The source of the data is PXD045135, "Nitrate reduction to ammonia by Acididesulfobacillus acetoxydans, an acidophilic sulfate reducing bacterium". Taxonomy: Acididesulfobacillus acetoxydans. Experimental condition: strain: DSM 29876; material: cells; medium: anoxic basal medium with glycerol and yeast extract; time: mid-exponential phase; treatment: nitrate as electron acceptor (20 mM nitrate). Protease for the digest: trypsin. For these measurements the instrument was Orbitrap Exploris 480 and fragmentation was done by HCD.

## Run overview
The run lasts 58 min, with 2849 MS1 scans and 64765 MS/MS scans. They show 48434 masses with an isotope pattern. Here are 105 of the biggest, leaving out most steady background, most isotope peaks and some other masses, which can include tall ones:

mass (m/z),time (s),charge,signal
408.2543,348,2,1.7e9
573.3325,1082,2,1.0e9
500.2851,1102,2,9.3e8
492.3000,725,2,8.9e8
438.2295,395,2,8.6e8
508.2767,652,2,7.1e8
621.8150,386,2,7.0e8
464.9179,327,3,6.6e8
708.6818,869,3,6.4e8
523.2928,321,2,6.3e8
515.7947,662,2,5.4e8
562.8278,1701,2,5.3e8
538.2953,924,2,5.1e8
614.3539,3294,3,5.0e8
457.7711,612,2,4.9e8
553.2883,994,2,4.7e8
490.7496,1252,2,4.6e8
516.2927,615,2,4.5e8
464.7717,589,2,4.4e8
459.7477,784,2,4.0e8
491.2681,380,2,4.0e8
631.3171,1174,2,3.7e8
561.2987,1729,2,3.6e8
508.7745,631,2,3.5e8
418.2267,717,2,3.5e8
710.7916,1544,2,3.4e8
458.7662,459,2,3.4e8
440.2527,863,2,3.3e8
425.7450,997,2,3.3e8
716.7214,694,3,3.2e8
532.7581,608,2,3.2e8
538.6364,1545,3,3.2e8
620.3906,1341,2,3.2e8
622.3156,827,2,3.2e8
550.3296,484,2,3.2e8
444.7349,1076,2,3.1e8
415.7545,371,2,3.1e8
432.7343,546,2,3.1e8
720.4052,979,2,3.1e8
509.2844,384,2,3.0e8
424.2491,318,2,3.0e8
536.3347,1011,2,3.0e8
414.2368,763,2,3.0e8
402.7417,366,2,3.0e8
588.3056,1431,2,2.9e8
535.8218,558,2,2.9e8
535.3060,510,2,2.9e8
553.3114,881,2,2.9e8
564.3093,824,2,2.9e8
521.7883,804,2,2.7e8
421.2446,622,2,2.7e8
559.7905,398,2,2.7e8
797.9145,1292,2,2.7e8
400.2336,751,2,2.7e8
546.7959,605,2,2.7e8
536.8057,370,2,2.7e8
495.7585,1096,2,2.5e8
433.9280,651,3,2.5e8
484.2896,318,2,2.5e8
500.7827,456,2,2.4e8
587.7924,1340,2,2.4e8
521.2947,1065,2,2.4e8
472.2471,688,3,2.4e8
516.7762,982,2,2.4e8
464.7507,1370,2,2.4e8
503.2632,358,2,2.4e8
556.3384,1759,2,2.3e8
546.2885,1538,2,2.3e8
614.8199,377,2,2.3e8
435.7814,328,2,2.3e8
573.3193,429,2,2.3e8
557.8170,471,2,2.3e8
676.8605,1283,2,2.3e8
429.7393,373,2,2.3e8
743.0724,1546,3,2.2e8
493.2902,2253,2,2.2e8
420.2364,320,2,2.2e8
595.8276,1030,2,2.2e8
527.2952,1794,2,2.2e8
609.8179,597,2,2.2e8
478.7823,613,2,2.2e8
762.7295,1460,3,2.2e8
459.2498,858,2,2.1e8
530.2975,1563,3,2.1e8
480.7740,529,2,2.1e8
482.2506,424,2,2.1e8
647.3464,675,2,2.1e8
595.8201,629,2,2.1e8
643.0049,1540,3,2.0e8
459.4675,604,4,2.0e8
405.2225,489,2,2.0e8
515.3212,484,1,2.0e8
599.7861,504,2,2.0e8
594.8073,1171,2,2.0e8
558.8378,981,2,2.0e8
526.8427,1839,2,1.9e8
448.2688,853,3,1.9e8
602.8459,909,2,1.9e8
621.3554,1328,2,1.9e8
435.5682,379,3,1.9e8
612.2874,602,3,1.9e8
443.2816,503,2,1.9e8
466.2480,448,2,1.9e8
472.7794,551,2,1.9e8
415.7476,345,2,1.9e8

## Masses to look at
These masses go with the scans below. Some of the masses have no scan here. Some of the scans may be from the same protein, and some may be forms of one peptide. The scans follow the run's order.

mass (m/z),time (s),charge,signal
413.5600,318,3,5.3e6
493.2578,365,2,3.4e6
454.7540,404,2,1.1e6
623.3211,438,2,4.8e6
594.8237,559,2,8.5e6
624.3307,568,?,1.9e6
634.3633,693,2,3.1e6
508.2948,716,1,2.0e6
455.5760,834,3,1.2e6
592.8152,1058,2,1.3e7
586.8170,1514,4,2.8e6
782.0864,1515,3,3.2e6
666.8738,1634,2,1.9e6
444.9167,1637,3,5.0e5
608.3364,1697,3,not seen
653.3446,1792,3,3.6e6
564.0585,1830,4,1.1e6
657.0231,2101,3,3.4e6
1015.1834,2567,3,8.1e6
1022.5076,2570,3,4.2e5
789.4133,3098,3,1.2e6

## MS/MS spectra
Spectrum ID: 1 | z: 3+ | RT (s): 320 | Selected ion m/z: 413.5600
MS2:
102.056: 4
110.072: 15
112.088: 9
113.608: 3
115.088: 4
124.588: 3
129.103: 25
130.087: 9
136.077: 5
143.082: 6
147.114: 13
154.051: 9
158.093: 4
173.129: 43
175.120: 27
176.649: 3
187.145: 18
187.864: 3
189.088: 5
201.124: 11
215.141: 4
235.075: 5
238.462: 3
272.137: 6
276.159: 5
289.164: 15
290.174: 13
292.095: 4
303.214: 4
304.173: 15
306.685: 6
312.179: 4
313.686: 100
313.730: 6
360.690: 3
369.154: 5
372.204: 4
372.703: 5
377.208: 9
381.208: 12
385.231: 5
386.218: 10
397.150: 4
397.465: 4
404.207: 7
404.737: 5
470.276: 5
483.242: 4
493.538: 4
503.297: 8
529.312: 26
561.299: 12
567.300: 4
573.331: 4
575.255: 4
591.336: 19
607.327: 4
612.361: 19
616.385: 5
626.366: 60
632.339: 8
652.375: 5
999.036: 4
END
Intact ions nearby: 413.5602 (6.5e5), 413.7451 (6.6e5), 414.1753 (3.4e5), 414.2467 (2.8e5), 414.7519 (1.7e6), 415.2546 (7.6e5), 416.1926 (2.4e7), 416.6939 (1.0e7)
What each peak is:
  102.056 imm E
  110.072 imm H
  112.088 imm R-NH3
  158.093 y(1)-NH3
  175.120 y(1)
  304.173 b(5)++
  470.276 b(4)
  483.242 b(9)++
  561.299 y(5)
  607.327 b(5)
  632.339 y(6)
Interpretation: LRAEHAGETVR [90%]

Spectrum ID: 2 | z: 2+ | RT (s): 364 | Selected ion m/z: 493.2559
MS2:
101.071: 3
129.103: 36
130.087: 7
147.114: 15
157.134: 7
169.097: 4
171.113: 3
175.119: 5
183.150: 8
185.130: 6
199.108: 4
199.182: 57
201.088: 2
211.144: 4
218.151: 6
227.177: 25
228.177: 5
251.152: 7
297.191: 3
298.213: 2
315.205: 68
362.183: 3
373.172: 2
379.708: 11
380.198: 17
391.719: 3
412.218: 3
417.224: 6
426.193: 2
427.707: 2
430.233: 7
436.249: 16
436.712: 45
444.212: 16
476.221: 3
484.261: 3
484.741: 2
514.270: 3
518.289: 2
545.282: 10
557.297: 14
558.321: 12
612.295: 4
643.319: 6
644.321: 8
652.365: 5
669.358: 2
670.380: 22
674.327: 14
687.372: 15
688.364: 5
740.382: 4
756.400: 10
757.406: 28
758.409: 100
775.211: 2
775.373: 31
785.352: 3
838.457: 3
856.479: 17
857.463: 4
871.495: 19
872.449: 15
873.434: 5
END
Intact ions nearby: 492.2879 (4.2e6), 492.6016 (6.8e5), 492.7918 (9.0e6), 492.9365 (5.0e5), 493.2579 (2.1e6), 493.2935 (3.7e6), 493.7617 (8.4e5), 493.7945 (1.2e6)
What each peak is:
  101.071 imm Q
  175.119 y(1)
  183.150 a(2)
  211.144 b(2)
  417.224 y(4)
  427.707 y(8)-H2O++
  436.712 y(8)++
  484.741 prec-NH3++
  545.282 y(5)
  674.327 y(6)
  775.373 y(7)
Interpretation: LPTEQGGQR [90%]
Probable second peptide in the scan: ILAEKDPAK/2 at m/z 492.79, with y(1) 147.114, y(2) 218.151, b(2) 227.177, b(3) 298.213, y(3) 315.205, y(4) 430.233, b(6) 670.380, y(6) 687.372, y(7) 758.409, y(8) 871.495

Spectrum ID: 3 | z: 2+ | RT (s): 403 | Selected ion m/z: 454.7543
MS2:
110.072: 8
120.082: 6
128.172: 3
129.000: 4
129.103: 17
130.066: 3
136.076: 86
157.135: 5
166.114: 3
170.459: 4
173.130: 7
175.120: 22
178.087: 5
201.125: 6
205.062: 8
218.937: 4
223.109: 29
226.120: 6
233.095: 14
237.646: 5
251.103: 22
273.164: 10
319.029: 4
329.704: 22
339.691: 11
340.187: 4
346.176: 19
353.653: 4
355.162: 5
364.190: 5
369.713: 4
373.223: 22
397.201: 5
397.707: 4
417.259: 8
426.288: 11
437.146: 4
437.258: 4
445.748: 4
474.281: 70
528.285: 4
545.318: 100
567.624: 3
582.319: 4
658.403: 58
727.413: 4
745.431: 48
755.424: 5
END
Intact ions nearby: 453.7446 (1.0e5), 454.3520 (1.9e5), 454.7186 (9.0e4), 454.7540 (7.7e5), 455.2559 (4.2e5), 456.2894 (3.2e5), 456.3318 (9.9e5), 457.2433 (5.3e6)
What each peak is:
  136.076 imm Y
  173.130 int SL-CO
  175.120 y(1)
  201.125 int SL
  223.109 a(2)
  233.095 b(2)-H2O
  237.646 y(5)++
  251.103 b(2)
  273.164 y(6)++
  329.704 y(7)++
  346.176 b(3)-H2O
  364.190 b(3)
  373.223 y(8)++
  417.259 y(4)
  445.748 prec-H2O++
  474.281 y(5)
  528.285 y(6)-NH3
  545.318 y(6)
  658.403 y(7)
  727.413 y(8)-H2O
  745.431 y(8)
Interpretation: YSLAGGGKR [99%]

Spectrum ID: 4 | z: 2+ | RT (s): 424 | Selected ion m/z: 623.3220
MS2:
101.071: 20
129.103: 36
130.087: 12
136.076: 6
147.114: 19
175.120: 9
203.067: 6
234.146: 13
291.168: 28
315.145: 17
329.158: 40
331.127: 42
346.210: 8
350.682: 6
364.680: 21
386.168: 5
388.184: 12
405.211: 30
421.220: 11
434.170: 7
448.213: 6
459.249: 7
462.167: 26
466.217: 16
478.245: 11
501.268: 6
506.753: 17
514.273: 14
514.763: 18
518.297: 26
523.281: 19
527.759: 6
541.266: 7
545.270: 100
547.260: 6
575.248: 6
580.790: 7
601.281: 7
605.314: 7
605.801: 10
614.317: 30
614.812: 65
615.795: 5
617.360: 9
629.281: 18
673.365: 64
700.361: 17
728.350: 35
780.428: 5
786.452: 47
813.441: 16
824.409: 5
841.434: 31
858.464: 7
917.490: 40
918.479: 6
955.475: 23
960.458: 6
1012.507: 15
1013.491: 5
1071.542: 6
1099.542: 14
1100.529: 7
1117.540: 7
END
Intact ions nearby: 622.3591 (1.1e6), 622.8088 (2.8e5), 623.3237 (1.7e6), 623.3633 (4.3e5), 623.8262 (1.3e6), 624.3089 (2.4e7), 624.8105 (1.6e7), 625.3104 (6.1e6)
What each peak is:
  129.103 y(1)-H2O
  130.087 y(1)-NH3
  136.076 imm Y
  147.114 y(1)
  234.146 y(2)
  291.168 y(3)
  315.145 b(5)++
  329.158 b(3)
  364.680 b(6)++
  388.184 y(4)-NH3
  405.211 y(4)
  421.220 b(7)++
  448.213 b(4)-H2O
  459.249 y(8)++
  466.217 b(4)
  478.245 b(8)++
  501.268 y(5)-NH3
  506.753 b(9)++
  518.297 y(5)
  541.266 b(10)-H2O++
  545.270 y(10)++
  614.317 prec-H2O++
  614.812 prec-NH3++
  617.360 y(6)
  629.281 b(5)
  728.350 b(6)
  780.428 y(7)
  813.441 a(7)
  824.409 b(7)-NH3
  841.434 b(7)
  917.490 y(8)
  955.475 b(8)
  1012.507 b(9)
  1071.542 y(10)-H2O
  1099.542 b(10)
Interpretation: RGDHYVLNGSK [99%]
Probable second peptide in the scan: SDQMIKPGSER/2 at m/z 624.31, with y(1) 175.120, b(2) 203.067, b(3) 331.127, b(4) 462.167, b(5) 575.248, y(6) 673.365, y(7) 786.452

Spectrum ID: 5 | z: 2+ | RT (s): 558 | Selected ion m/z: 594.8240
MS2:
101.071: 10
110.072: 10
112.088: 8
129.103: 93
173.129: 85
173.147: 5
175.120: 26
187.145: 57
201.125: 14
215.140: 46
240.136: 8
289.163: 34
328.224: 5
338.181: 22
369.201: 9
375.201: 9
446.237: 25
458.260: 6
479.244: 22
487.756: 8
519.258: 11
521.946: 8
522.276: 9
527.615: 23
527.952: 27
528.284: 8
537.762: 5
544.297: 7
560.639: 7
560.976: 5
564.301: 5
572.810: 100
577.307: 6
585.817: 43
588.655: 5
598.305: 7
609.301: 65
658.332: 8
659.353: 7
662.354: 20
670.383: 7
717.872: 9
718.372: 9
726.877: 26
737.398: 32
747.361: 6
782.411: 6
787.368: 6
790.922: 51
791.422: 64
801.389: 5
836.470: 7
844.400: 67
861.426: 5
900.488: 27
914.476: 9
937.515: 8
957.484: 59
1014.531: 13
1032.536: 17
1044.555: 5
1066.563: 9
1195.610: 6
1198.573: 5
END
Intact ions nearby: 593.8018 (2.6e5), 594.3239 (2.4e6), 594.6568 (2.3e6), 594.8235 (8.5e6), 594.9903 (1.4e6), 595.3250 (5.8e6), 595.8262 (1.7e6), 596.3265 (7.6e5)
What each peak is:
  112.088 imm R-NH3
  175.120 y(1)
  187.145 a(2)
  215.140 b(2)
  289.163 y(3)
  328.224 b(3)
  338.181 y(6)++
  479.244 b(9)++
  487.756 y(9)++
  519.258 y(5)
  544.297 y(10)++
  585.817 prec-H2O++
  658.332 y(6)-NH3
  670.383 b(6)
  787.368 y(7)-NH3
  844.400 y(8)-NH3
  861.426 y(8)
  900.488 b(8)
  957.484 b(9)
  1014.531 b(10)
Interpretation: TLLGERTEGGR [99%]
Probable second peptide in the scan: TVKEKEETVKYAAER/3 at m/z 594.32, with b(2) 201.125, y(3) 375.201, y(4) 446.237, b(4) 458.260, y(5) 609.301, y(6) 737.398, y(7) 836.470, y(8) 937.515, b(9) 1044.555, y(9) 1066.563

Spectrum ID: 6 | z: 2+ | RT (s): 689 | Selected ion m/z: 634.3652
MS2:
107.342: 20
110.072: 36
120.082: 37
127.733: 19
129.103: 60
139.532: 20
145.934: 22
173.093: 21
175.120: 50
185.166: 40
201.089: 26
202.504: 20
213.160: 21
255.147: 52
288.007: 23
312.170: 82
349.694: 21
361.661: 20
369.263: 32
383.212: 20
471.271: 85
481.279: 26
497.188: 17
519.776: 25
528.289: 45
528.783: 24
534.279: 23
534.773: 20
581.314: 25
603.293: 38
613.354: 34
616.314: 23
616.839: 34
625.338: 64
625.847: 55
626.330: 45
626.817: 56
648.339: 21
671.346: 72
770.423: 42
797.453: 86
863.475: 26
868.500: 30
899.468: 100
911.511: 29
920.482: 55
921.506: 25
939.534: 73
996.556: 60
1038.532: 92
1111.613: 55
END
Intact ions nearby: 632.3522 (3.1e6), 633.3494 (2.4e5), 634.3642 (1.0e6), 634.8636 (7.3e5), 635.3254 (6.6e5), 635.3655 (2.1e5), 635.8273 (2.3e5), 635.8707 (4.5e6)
What each peak is:
  173.093 int AE-CO
  175.120 y(1)
  185.166 a(2)
  201.089 int AE
  213.160 b(2)
  255.147 y(2)-NH3
  312.170 y(3)-NH3
  369.263 b(3)
  383.212 y(4)-NH3
  471.271 y(5)
  481.279 b(4)-NH3
  519.776 y(10)-NH3++
  528.289 y(10)++
  625.847 prec-NH3++
  671.346 y(7)
  770.423 y(8)
  797.453 b(7)
  868.500 b(8)
  899.468 y(9)
  939.534 b(9)
  996.556 b(10)
  1038.532 y(10)-NH3
Interpretation: VLREVAEAAGPR [99%]

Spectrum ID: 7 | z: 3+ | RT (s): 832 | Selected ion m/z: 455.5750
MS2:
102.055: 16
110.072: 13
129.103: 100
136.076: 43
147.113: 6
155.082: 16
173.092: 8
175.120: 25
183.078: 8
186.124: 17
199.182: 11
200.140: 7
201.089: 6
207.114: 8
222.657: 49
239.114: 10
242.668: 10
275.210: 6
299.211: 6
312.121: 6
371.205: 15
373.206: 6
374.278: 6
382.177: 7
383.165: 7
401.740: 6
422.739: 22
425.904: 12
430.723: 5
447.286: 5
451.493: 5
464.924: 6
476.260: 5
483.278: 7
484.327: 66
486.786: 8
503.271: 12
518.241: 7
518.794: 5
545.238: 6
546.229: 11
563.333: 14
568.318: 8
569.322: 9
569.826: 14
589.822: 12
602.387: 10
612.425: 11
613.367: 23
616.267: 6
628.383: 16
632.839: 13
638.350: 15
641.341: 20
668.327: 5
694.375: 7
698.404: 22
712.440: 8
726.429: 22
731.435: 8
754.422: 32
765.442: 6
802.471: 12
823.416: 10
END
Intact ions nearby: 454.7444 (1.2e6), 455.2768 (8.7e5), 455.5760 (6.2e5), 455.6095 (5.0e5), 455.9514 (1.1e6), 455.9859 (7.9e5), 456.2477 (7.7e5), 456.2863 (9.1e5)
What each peak is:
  102.055 imm E
  129.103 y(1)-H2O
  136.076 imm Y
  147.113 y(1)
  183.078 b(2)-NH3
  275.210 y(2)
  312.121 b(3)-NH3
  374.278 y(3)
  382.177 b(4)-H2O
  383.165 b(4)-NH3
  401.740 y(7)++
  483.278 y(8)++
  518.794 y(9)++
  545.238 b(5)-H2O
  546.229 b(5)-NH3
  602.387 y(5)
  616.267 b(6)-H2O
  731.435 y(6)
  802.471 y(7)
Interpretation: QAEAYAEDIVKK [99%]
Probable second peptide in the scan: GRLEQGLKPVIR/3 at m/z 455.95, with y(1) 175.120, y(4) 484.327, y(5) 612.425, b(6) 641.341, b(7) 754.422

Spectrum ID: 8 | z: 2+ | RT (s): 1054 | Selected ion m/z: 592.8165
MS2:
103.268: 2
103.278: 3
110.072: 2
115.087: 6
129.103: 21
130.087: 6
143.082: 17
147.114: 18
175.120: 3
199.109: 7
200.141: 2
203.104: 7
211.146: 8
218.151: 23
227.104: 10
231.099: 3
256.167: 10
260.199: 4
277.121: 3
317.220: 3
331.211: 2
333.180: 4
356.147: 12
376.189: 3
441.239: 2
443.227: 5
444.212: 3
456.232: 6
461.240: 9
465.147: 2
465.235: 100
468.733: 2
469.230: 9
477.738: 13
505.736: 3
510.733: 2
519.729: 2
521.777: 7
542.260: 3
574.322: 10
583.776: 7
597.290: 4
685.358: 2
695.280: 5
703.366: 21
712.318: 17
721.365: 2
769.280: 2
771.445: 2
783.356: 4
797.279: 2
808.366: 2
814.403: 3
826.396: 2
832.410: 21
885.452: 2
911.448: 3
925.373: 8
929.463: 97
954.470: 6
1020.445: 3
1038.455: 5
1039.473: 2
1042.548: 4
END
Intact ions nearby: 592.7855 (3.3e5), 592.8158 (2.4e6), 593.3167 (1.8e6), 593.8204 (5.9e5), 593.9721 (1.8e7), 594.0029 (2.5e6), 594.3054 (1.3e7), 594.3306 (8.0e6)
What each peak is:
  115.087 a(2)
  129.103 y(1)-H2O
  130.087 y(1)-NH3
  143.082 b(2)
  147.114 y(1)
  199.109 int PE-CO
  200.141 y(2)-H2O
  211.146 int LP
  218.151 y(2)
  227.104 int PE
  256.167 b(3)
  333.180 y(3)
  356.147 int PEE
  443.227 y(4)-H2O
  444.212 y(4)-NH3
  456.232 y(8)-H2O++
  461.240 y(4)
  465.235 y(8)++
  469.230 int LPEE
  521.777 y(9)++
  574.322 y(5)
  597.290 int PEEIQ
  685.358 y(6)-H2O
  703.366 y(6)
  712.318 int PEEIQD
  814.403 y(7)-H2O
  832.410 y(7)
  911.448 y(8)-H2O
  929.463 y(8)
  1042.548 y(9)
Interpretation: AALPEEIQDAK [99%]

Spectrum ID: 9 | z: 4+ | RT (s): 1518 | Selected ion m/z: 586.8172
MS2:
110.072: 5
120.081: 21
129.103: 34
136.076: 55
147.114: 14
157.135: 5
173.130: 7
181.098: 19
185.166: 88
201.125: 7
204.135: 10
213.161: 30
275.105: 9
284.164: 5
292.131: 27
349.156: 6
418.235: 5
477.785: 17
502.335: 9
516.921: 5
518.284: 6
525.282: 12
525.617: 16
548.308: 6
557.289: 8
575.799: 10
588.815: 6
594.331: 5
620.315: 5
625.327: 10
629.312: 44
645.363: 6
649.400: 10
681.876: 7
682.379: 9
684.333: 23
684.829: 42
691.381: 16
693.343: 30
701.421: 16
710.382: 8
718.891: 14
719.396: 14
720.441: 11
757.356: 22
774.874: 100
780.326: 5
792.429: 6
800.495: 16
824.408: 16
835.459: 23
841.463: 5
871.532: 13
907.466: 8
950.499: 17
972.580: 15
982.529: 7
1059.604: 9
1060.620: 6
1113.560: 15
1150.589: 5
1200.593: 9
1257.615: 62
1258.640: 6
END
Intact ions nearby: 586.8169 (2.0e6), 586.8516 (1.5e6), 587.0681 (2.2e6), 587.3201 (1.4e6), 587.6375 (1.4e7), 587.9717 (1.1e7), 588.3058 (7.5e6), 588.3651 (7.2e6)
What each peak is:
  110.072 imm H
  120.081 imm F
  129.103 y(1)-H2O
  147.114 y(1)
  204.135 y(2)
  418.235 b(9)++
  518.284 y(10)++
  548.308 b(11)++
  575.799 y(11)++
  594.331 y(6)
  625.327 y(12)++
  645.363 b(7)-H2O
  681.876 y(13)++
  682.379 y(13)++ 13C
  691.381 y(7)
  710.382 y(21)+++
  719.396 b(14)++
  792.429 y(8)
  835.459 b(9)
  841.463 y(16)++
  907.466 y(9)
  982.529 b(10)
  1150.589 y(11)
Interpretation: SKGPHGVTAFLVDKDTPGFSVGK [90%]

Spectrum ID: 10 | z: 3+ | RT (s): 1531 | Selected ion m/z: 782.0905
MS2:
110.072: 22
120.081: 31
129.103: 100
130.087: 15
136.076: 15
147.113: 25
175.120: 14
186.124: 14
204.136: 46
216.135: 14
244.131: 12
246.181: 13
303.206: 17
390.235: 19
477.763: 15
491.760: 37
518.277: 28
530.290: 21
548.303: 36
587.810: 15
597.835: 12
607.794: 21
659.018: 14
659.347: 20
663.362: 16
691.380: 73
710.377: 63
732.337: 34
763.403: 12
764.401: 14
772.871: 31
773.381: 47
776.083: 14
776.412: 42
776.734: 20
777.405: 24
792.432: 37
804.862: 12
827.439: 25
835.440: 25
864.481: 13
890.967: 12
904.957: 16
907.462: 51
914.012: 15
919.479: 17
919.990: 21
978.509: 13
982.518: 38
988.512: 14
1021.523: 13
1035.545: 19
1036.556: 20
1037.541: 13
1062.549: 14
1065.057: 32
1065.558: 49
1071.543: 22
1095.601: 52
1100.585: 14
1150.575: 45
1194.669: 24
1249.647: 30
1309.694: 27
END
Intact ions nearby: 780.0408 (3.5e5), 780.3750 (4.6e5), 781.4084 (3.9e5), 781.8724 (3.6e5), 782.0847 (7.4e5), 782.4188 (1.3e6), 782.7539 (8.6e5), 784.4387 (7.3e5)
Same neutral mass as scan 9, at another charge and at about the same time. The peaks in common include that scan's y(1), y(2), y(7), y(8), y(9), y(10)++, y(11) and y(21)+++.
What each peak is:
  110.072 imm H
  120.081 imm F
  129.103 y(1)-H2O
  130.087 y(1)-NH3
  147.113 y(1)
  186.124 y(2)-H2O
  204.136 y(2)
  216.135 b(2)
  244.131 int DK
  303.206 y(3)
  390.235 y(4)
  491.760 b(10)++
  518.277 y(10)++
  548.303 b(11)++
  597.835 b(12)++
  663.362 b(7)
  691.380 y(7)
  710.377 y(21)+++
  764.401 b(8)
  776.083 prec-H2O+++
  776.412 prec-NH3+++
  792.432 y(8)
  827.439 b(16)++
  835.440 b(9)
  890.967 y(17)++
  907.462 y(9)
  919.479 y(18)++
  982.518 b(10)
  1021.523 b(20)++
  1035.545 y(10)
  1036.556 y(20)++
  1062.549 b(21)-NH3++
  1065.057 y(21)++
  1065.558 y(21)++ 13C
  1095.601 b(11)
  1150.575 y(11)
  1194.669 b(12)
  1249.647 y(12)
  1309.694 b(13)
Interpretation: SKGPHGVTAFLVDKDTPGFSVGK [99%]

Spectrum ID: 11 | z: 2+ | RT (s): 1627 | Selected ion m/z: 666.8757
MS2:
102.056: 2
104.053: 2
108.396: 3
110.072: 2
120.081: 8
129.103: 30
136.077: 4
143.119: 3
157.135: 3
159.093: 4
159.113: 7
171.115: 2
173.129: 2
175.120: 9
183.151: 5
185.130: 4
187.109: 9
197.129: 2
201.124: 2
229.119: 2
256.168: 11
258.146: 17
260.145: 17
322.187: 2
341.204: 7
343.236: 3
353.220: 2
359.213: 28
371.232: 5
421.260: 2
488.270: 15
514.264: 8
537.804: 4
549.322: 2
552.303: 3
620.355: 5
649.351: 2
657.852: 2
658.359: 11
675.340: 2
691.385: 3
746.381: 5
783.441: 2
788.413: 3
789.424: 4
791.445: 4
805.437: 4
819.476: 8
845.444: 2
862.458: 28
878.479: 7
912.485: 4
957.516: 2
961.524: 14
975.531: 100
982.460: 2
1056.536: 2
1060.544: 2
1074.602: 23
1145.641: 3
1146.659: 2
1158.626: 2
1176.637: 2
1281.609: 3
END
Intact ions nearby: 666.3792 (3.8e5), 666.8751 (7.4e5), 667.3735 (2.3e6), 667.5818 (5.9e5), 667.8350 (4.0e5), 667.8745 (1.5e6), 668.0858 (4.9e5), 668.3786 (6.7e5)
What each peak is:
  120.081 imm F
  159.113 a(2)
  175.120 y(1)
  187.109 b(2)
  258.146 b(3)
  322.187 y(2)
  343.236 a(4)
  353.220 b(4)-H2O
  371.232 b(4)
  421.260 y(3)
  537.804 y(10)++
  549.322 y(4)
  620.355 y(5)
  691.385 y(6)
  783.441 b(9)
  788.413 y(7)-NH3
  805.437 y(7)
  845.444 y(8)-NH3
  862.458 y(8)
  961.524 y(9)
  1074.602 y(10)
  1145.641 y(11)
Interpretation: SVALVGNAAQVFR at M+1 [90%]
Probable second peptide in the scan: MKVPSFELQVR/2 at m/z 667.37, with b(2) 260.145, b(3) 359.213, y(6) 791.445, y(7) 878.479, y(8) 975.531

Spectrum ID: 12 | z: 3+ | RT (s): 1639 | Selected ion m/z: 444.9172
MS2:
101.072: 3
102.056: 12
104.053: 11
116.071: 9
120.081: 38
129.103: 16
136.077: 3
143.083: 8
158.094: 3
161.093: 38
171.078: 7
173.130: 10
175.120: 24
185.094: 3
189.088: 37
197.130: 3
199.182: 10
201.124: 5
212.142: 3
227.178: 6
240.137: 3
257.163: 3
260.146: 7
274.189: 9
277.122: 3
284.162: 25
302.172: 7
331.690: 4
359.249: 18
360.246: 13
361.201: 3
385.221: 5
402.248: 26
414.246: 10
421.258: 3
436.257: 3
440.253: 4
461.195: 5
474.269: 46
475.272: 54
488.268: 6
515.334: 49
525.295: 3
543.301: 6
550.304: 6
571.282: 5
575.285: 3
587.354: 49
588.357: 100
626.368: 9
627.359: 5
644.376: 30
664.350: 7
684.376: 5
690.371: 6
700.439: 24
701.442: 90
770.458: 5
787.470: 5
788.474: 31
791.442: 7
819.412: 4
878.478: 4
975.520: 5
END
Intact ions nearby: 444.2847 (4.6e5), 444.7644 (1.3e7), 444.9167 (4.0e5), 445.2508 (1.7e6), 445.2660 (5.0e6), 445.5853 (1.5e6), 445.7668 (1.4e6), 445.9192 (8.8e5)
What each peak is:
  102.056 imm E
  120.081 imm F
  158.094 y(1)-NH3
  175.120 y(1)
  257.163 y(2)-NH3
  274.189 y(2)
  421.258 y(3)
  550.304 y(4)
  571.282 b(5)
  684.376 b(6)
Interpretation: REIDGLVEFVR [90%]
Probable second peptide in the scan: MKVPSFELQVR/3 at m/z 445.25, with b(2) 260.146, y(3) 402.248, y(4) 515.334, b(5) 543.301, y(5) 644.376, b(6) 690.371, y(6) 791.442, b(7) 819.412, y(7) 878.478

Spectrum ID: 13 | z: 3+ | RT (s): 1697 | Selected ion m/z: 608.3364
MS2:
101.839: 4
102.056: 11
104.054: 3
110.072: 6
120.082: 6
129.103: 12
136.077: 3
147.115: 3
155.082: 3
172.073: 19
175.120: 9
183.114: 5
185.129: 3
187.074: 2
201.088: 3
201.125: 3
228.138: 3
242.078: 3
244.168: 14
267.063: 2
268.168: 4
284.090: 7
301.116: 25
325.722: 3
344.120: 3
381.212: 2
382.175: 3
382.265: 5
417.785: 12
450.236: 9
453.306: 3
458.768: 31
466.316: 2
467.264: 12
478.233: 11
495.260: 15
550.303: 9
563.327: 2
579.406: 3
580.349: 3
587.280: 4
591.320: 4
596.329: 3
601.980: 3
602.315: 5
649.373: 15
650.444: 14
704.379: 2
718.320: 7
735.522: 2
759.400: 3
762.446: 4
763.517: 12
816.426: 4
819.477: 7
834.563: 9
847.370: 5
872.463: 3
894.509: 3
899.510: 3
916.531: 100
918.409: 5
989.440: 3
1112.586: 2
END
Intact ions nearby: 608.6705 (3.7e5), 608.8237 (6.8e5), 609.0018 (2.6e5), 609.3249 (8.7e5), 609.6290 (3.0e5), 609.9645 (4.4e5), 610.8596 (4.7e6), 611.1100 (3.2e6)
What each peak is:
  102.056 imm E
  104.054 imm M
  129.103 y(1)-H2O
  147.115 y(1)
  175.120 b(3)-H2O++
  244.168 y(2)
  325.722 b(6)++
  344.120 int NGGD
  382.265 b(7)++
  417.785 b(8)++
  453.306 b(9)++
  466.316 b(4)
  579.406 b(5)
  587.280 y(6)
  650.444 b(6)
  718.320 y(7)
  763.517 b(7)
  834.563 b(8)
  847.370 y(8)
  918.409 y(9)
  989.440 y(10)
Interpretation: IRPVLALAAAEMNGGDPK [99%]
Probable second peptide in the scan: NGEPGIVFLDR/2 at m/z 608.82, with b(2) 172.073, b(3) 301.116, y(4) 550.303, y(5) 649.373, y(7) 819.477, y(8) 916.531

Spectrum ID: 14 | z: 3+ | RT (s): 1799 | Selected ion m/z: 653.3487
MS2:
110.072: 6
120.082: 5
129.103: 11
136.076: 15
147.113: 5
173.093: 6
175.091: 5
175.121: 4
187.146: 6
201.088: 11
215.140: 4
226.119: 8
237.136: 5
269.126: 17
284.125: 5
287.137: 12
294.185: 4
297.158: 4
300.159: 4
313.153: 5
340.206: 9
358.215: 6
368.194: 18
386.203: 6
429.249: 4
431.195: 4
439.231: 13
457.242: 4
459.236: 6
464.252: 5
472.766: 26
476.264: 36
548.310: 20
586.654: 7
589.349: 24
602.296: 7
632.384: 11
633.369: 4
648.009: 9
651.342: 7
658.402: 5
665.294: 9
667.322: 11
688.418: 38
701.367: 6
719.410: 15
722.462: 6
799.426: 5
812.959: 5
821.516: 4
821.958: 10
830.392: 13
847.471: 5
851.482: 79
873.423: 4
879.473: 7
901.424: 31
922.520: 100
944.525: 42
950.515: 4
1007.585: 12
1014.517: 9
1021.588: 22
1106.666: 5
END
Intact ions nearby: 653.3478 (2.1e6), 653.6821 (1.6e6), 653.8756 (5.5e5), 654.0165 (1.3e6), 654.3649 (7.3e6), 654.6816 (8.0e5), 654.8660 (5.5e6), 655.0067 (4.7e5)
What each peak is:
  110.072 imm H
  120.082 imm F
  129.103 y(1)-H2O
  136.076 imm Y
  147.113 y(1)
  237.136 b(2)
  284.125 int PGE
  294.185 y(2)
  313.153 int PQS
  431.195 int PGEF
  464.252 y(8)-NH3++
  472.766 y(8)++
  632.384 y(5)
  665.294 int PGEFYA
  667.322 b(6)
  719.410 y(6)
  830.392 b(7)
  847.471 y(7)
  901.424 b(8)
  944.525 y(8)
  1014.517 b(9)
Interpretation: VHPGEFYALPQSPQIFK [99%]

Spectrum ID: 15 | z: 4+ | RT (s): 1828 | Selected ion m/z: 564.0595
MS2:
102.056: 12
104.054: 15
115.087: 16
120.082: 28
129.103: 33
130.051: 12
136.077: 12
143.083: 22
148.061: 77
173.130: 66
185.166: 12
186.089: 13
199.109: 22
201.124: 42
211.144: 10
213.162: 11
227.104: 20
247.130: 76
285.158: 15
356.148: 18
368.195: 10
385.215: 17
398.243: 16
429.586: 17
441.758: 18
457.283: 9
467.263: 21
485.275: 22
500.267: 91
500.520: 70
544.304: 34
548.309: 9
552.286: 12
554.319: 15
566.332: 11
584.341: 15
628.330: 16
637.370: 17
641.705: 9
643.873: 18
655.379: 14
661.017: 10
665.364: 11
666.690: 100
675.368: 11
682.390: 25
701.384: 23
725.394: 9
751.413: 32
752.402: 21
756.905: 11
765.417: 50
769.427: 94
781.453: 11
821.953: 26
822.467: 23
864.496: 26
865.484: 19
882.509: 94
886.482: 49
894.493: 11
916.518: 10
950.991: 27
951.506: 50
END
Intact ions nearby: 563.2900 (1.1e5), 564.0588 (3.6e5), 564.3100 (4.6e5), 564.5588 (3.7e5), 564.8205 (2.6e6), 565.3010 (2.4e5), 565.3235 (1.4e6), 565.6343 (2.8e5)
What each peak is:
  102.056 imm E
  115.087 a(2)
  143.083 b(2)
  356.148 int PEE
  429.586 y(10)+++
  500.267 y(16)++++
  500.520 y(16)++++ 13C
  544.304 y(8)++
  548.309 y(13)+++
  643.873 y(10)++
  666.690 y(16)+++
  675.368 y(5)
  701.384 y(11)++
  756.905 y(12)-NH3++
  765.417 y(12)++
  821.953 y(13)++
  886.482 y(14)++
  950.991 y(15)++
Interpretation: AALPEEIQDAKWILSERQR [99%]

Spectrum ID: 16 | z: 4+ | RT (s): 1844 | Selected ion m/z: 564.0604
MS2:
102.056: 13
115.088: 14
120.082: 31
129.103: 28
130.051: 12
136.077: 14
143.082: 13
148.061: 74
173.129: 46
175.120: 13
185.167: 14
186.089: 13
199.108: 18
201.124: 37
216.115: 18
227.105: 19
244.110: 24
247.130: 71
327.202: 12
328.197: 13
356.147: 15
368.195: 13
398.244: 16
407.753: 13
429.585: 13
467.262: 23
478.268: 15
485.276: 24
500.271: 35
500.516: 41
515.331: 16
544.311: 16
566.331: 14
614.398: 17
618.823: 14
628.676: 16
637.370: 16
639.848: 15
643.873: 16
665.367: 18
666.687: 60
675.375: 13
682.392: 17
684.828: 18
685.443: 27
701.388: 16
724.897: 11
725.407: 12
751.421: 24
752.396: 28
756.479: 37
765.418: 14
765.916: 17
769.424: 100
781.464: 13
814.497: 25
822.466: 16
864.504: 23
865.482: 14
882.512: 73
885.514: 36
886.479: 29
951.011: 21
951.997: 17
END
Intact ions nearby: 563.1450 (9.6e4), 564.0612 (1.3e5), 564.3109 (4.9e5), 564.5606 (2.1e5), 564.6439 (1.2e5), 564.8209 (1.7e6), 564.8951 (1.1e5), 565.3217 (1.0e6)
Same precursor as scan 15 and at about the same time. Recurring here: that scan's y(10)++, y(10)+++, y(11)++, y(12)++, y(14)++, y(15)++, y(16)+++ and y(16)++++.
What each peak is:
  102.056 imm E
  115.088 a(2)
  143.082 b(2)
  175.120 y(1)
  429.585 y(10)+++
  500.271 y(16)++++
  544.311 y(8)++
  643.873 y(10)++
  666.687 y(16)+++
  701.388 y(11)++
  765.418 y(12)++
  765.916 y(12)++ 13C
  886.479 y(14)++
  951.011 y(15)++
Interpretation: AALPEEIQDAKWILSERQR [90%]

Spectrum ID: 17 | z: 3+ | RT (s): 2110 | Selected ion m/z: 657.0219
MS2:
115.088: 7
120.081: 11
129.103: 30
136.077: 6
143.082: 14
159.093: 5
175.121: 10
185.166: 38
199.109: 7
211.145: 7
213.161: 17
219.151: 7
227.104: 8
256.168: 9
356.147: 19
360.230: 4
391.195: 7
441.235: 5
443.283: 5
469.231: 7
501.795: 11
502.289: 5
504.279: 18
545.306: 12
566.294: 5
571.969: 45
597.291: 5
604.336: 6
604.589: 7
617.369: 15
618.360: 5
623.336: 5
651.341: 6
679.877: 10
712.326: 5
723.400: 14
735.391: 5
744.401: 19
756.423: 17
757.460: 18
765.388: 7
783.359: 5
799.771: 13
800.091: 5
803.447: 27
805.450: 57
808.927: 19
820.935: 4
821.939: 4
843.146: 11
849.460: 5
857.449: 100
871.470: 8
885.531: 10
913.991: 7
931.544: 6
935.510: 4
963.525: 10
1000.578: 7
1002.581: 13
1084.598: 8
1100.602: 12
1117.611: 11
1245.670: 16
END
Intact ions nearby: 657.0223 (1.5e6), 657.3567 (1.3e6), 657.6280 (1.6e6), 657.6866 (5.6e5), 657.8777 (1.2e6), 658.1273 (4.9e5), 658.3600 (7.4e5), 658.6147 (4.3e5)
Compared with scan 15, the neutral mass is about 284.17 Da lighter. Shared peaks include that scan's b(2). Shifted by that mass, divided by the ion's charge: that scan's y(5) to 391.195 (y(3) here), y(10)++ to 501.795 (y(8)++ here), y(12)++ to 623.336 (y(10)++ here), y(13)++ to 679.877 (y(11)++ here), y(14)++ to 744.401 (y(12)++ here).
What each peak is:
  115.088 a(2)
  143.082 b(2)
  159.093 imm W
  175.121 y(1)
  199.109 int PE-CO
  211.145 int LP
  227.104 int PE
  256.168 b(3)
  356.147 int PEE
  391.195 y(3)
  469.231 int LPEE
  501.795 y(8)++
  504.279 y(4)
  571.969 y(14)+++
  597.291 int PEEIQ
  617.369 y(5)
  623.336 y(10)++
  651.341 prec-NH3+++
  679.877 y(11)++
  735.391 y(12)-H2O++
  744.401 y(12)++
  803.447 y(6)
  808.927 y(13)++
  857.449 y(14)++
  913.991 y(15)++
  931.544 y(7)
  1002.581 y(8)
  1117.611 y(9)
  1245.670 y(10)
Interpretation: AALPEEIQDAKWILSER [99%]

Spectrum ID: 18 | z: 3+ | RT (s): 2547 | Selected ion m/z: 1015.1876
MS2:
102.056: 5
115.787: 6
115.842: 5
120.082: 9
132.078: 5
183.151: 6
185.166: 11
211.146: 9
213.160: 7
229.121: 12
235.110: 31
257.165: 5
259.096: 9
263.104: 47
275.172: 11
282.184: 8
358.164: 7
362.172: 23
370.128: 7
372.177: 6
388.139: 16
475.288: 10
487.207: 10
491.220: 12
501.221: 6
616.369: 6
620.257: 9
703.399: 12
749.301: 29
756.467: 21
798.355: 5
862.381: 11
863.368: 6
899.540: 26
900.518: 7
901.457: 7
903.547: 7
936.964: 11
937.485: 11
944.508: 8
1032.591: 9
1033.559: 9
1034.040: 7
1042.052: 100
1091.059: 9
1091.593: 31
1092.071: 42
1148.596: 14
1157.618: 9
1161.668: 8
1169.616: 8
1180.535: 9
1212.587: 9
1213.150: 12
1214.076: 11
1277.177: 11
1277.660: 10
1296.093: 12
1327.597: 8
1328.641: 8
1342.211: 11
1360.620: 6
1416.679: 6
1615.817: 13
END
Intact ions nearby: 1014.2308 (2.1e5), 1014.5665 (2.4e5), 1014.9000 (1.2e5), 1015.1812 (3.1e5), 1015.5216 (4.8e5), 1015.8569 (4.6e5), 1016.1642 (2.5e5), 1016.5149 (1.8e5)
What each peak is:
  102.056 imm E
  120.082 imm F
  183.151 int PL-CO
  185.166 int IV-CO
  211.146 int PL
  213.160 int IV
  229.121 int VE
  235.110 a(2)
  259.096 int EE
  263.104 b(2)
  275.172 y(2)
  282.184 int PLA
  358.164 int VEE
  362.172 b(3)
  370.128 int EEE-H2O
  372.177 int EEI
  388.139 int EEE
  475.288 y(4)
  487.207 int VEEE
  491.220 b(4)
  501.221 int EEEI
  620.257 b(5)
  749.301 b(6)
  756.467 y(7)
  862.381 b(7)
  901.457 y(16)++
  903.547 y(8)
  936.964 y(17)++
  1032.591 y(9)
  1042.052 y(19)++
  1091.593 y(20)++
  1169.616 y(10)
  1277.177 y(23)++
  1328.641 b(24)++
  1615.817 y(14)
Interpretation: DFVEEEIVPLASVTDETHEFPLASIQK [99%]

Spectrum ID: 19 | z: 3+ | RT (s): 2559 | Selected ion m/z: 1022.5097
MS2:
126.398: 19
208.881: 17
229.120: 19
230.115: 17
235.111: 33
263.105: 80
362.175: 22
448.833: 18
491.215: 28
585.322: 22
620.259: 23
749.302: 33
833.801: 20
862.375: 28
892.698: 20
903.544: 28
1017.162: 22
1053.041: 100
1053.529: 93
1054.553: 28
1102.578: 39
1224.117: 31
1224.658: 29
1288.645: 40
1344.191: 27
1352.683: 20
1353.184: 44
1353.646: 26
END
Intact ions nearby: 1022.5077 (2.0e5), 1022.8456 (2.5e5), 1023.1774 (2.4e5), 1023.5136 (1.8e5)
What each peak is:
  229.120 int VE
  235.111 a(2)
  263.105 b(2)
  362.175 b(3)
  491.215 b(4)
  620.259 b(5)
  749.302 b(6)
  862.375 b(7)
  903.544 y(8)
  1053.041 y(19)++
  1054.553 y(9)
  1102.578 y(20)++
  1344.191 y(24)-NH3++
  1352.683 y(24)++
  1353.184 y(24)++ 13C
Interpretation: DFVEEEIVPLASVTDETHEFPLASIQK, carrying a sodium ion in place of a proton (+21.982 Da) at an undetermined site [40%]

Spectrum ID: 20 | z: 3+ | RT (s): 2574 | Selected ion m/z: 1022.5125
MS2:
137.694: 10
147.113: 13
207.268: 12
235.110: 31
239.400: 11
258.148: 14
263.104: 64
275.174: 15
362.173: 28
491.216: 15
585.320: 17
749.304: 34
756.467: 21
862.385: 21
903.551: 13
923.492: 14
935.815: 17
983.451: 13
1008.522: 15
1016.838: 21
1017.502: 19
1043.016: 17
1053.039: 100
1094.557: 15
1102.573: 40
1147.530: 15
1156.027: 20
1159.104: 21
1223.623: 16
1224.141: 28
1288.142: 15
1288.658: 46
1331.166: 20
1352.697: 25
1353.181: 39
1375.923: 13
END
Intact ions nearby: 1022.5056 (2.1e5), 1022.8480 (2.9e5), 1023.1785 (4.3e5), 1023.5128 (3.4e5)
What each peak is:
  147.113 y(1)
  235.110 a(2)
  258.148 y(2)-NH3
  263.104 b(2)
  275.174 y(2)
  362.173 b(3)
  491.216 b(4)
  585.320 y(10)++
  749.304 b(6)
  756.467 y(7)
  862.385 b(7)
  903.551 y(8)
  1016.838 prec-NH3+++
  1053.039 y(19)++
  1102.573 y(20)++
  1159.104 y(21)++
  1223.623 y(22)++
  1288.142 y(23)++
  1352.697 y(24)++
Interpretation: DFVEEEIVPLASVTDETHEFPLASIQK with a sodium ion in place of a proton (+21.982 Da) (unlocalised) [40%]

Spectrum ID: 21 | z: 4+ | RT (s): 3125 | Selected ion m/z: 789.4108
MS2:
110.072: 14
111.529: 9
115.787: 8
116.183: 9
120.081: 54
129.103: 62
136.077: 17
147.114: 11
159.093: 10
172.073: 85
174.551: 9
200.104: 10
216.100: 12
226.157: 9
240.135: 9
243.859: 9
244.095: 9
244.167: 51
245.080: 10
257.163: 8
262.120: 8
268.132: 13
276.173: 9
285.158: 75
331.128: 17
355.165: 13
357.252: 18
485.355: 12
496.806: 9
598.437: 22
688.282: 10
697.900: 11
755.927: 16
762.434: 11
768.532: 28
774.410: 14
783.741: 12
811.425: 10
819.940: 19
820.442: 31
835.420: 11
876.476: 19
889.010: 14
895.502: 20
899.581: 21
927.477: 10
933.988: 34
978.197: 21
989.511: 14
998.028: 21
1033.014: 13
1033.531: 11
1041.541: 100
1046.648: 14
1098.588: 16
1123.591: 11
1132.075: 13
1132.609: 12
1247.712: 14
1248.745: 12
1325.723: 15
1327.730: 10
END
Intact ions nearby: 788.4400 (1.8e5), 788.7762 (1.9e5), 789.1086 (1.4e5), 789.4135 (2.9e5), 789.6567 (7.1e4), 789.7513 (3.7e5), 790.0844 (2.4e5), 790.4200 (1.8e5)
What each peak is: none
Interpretation: unidentified
A peptide near this m/z would explain some peaks: NGLSQDIDEFSNFMAVLKLPK/3 at m/z 789.41, with y(1) 147.114, b(2) 172.073, y(2) 244.167, b(3) 285.158, y(3) 357.252, y(7) 768.532, y(9) 1046.648, y(11) 1247.712

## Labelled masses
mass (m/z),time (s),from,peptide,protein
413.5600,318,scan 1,LRAEHAGETVR,aspS
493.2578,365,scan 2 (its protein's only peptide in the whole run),LPTEQGGQR,Stage V sporulation protein AD (A0A8S0WGQ8) (rests on one peptide)
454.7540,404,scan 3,YSLAGGGKR,Farnesyl diphosphate synthase (A0A8S0XC72)
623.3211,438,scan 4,RGDHYVLNGSK,Acyl-CoA dehydrogenase (A0A8S0VW80)
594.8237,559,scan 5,TLLGERTEGGR,aspS
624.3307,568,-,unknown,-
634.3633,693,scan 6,VLREVAEAAGPR,Farnesyl diphosphate synthase (A0A8S0XC72)
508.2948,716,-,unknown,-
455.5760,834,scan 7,QAEAYAEDIVKK,Archaeal/vacuolar-type H+-ATPase subunit H (A0A8S0W506)
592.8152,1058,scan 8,AALPEEIQDAK,Archaeal/vacuolar-type H+-ATPase subunit H (A0A8S0W506)
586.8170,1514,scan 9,SKGPHGVTAFLVDKDTPGFSVGK,Acyl-CoA dehydrogenase (A0A8S0VW80)
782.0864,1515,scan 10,SKGPHGVTAFLVDKDTPGFSVGK,Acyl-CoA dehydrogenase (A0A8S0VW80)
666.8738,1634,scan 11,SVALVGNAAQVFR at M+1,-
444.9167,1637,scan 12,REIDGLVEFVR,aspS
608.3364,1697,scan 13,IRPVLALAAAEMNGGDPK,Farnesyl diphosphate synthase (A0A8S0XC72)
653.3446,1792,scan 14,VHPGEFYALPQSPQIFK,aspS
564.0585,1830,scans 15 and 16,AALPEEIQDAKWILSERQR,Archaeal/vacuolar-type H+-ATPase subunit H (A0A8S0W506)
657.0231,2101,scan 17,AALPEEIQDAKWILSER,Archaeal/vacuolar-type H+-ATPase subunit H (A0A8S0W506)
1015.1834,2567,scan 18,DFVEEEIVPLASVTDETHEFPLASIQK,Acyl-CoA dehydrogenase (A0A8S0VW80)
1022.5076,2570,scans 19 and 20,DFVEEEIVPLASVTDETHEFPLASIQK with a sodium ion in place of a proton (+21.982 Da) (unlocalised) (only a guess),"Acyl-CoA dehydrogenase (A0A8S0VW80), if the peptide is right"
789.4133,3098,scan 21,unknown,-

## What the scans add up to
- Scans 1, 5, 12 and 14: 4 peptides of Aspartate--tRNA(Asp/Asn) ligase (aspS, A0A8S0WGA1). These scans cover residues 2-23, 189-205 and 339-349 of its 594 residues.
- Scans 3, 6 and 13: 3 peptides of Farnesyl diphosphate synthase (DEACI_2516, A0A8S0XC72). These scans cover residues 37-63 and 138-149 of its 292 residues.
- Scans 4, 9, 10 and 18: 3 peptides of Acyl-CoA dehydrogenase (DEACI_1116, A0A8S0VW80). These scans cover residues 39-65, 165-175 and 196-218 of its 400 residues. Scans 19 and 20 may belong here too.
- Scans 7, 8, 15, 16 and 17: 4 peptides of Archaeal/vacuolar-type H+-ATPase subunit H (DEACI_0853, A0A8S0W506). These scans cover residues 46-64 and 96-107 of its 179 residues.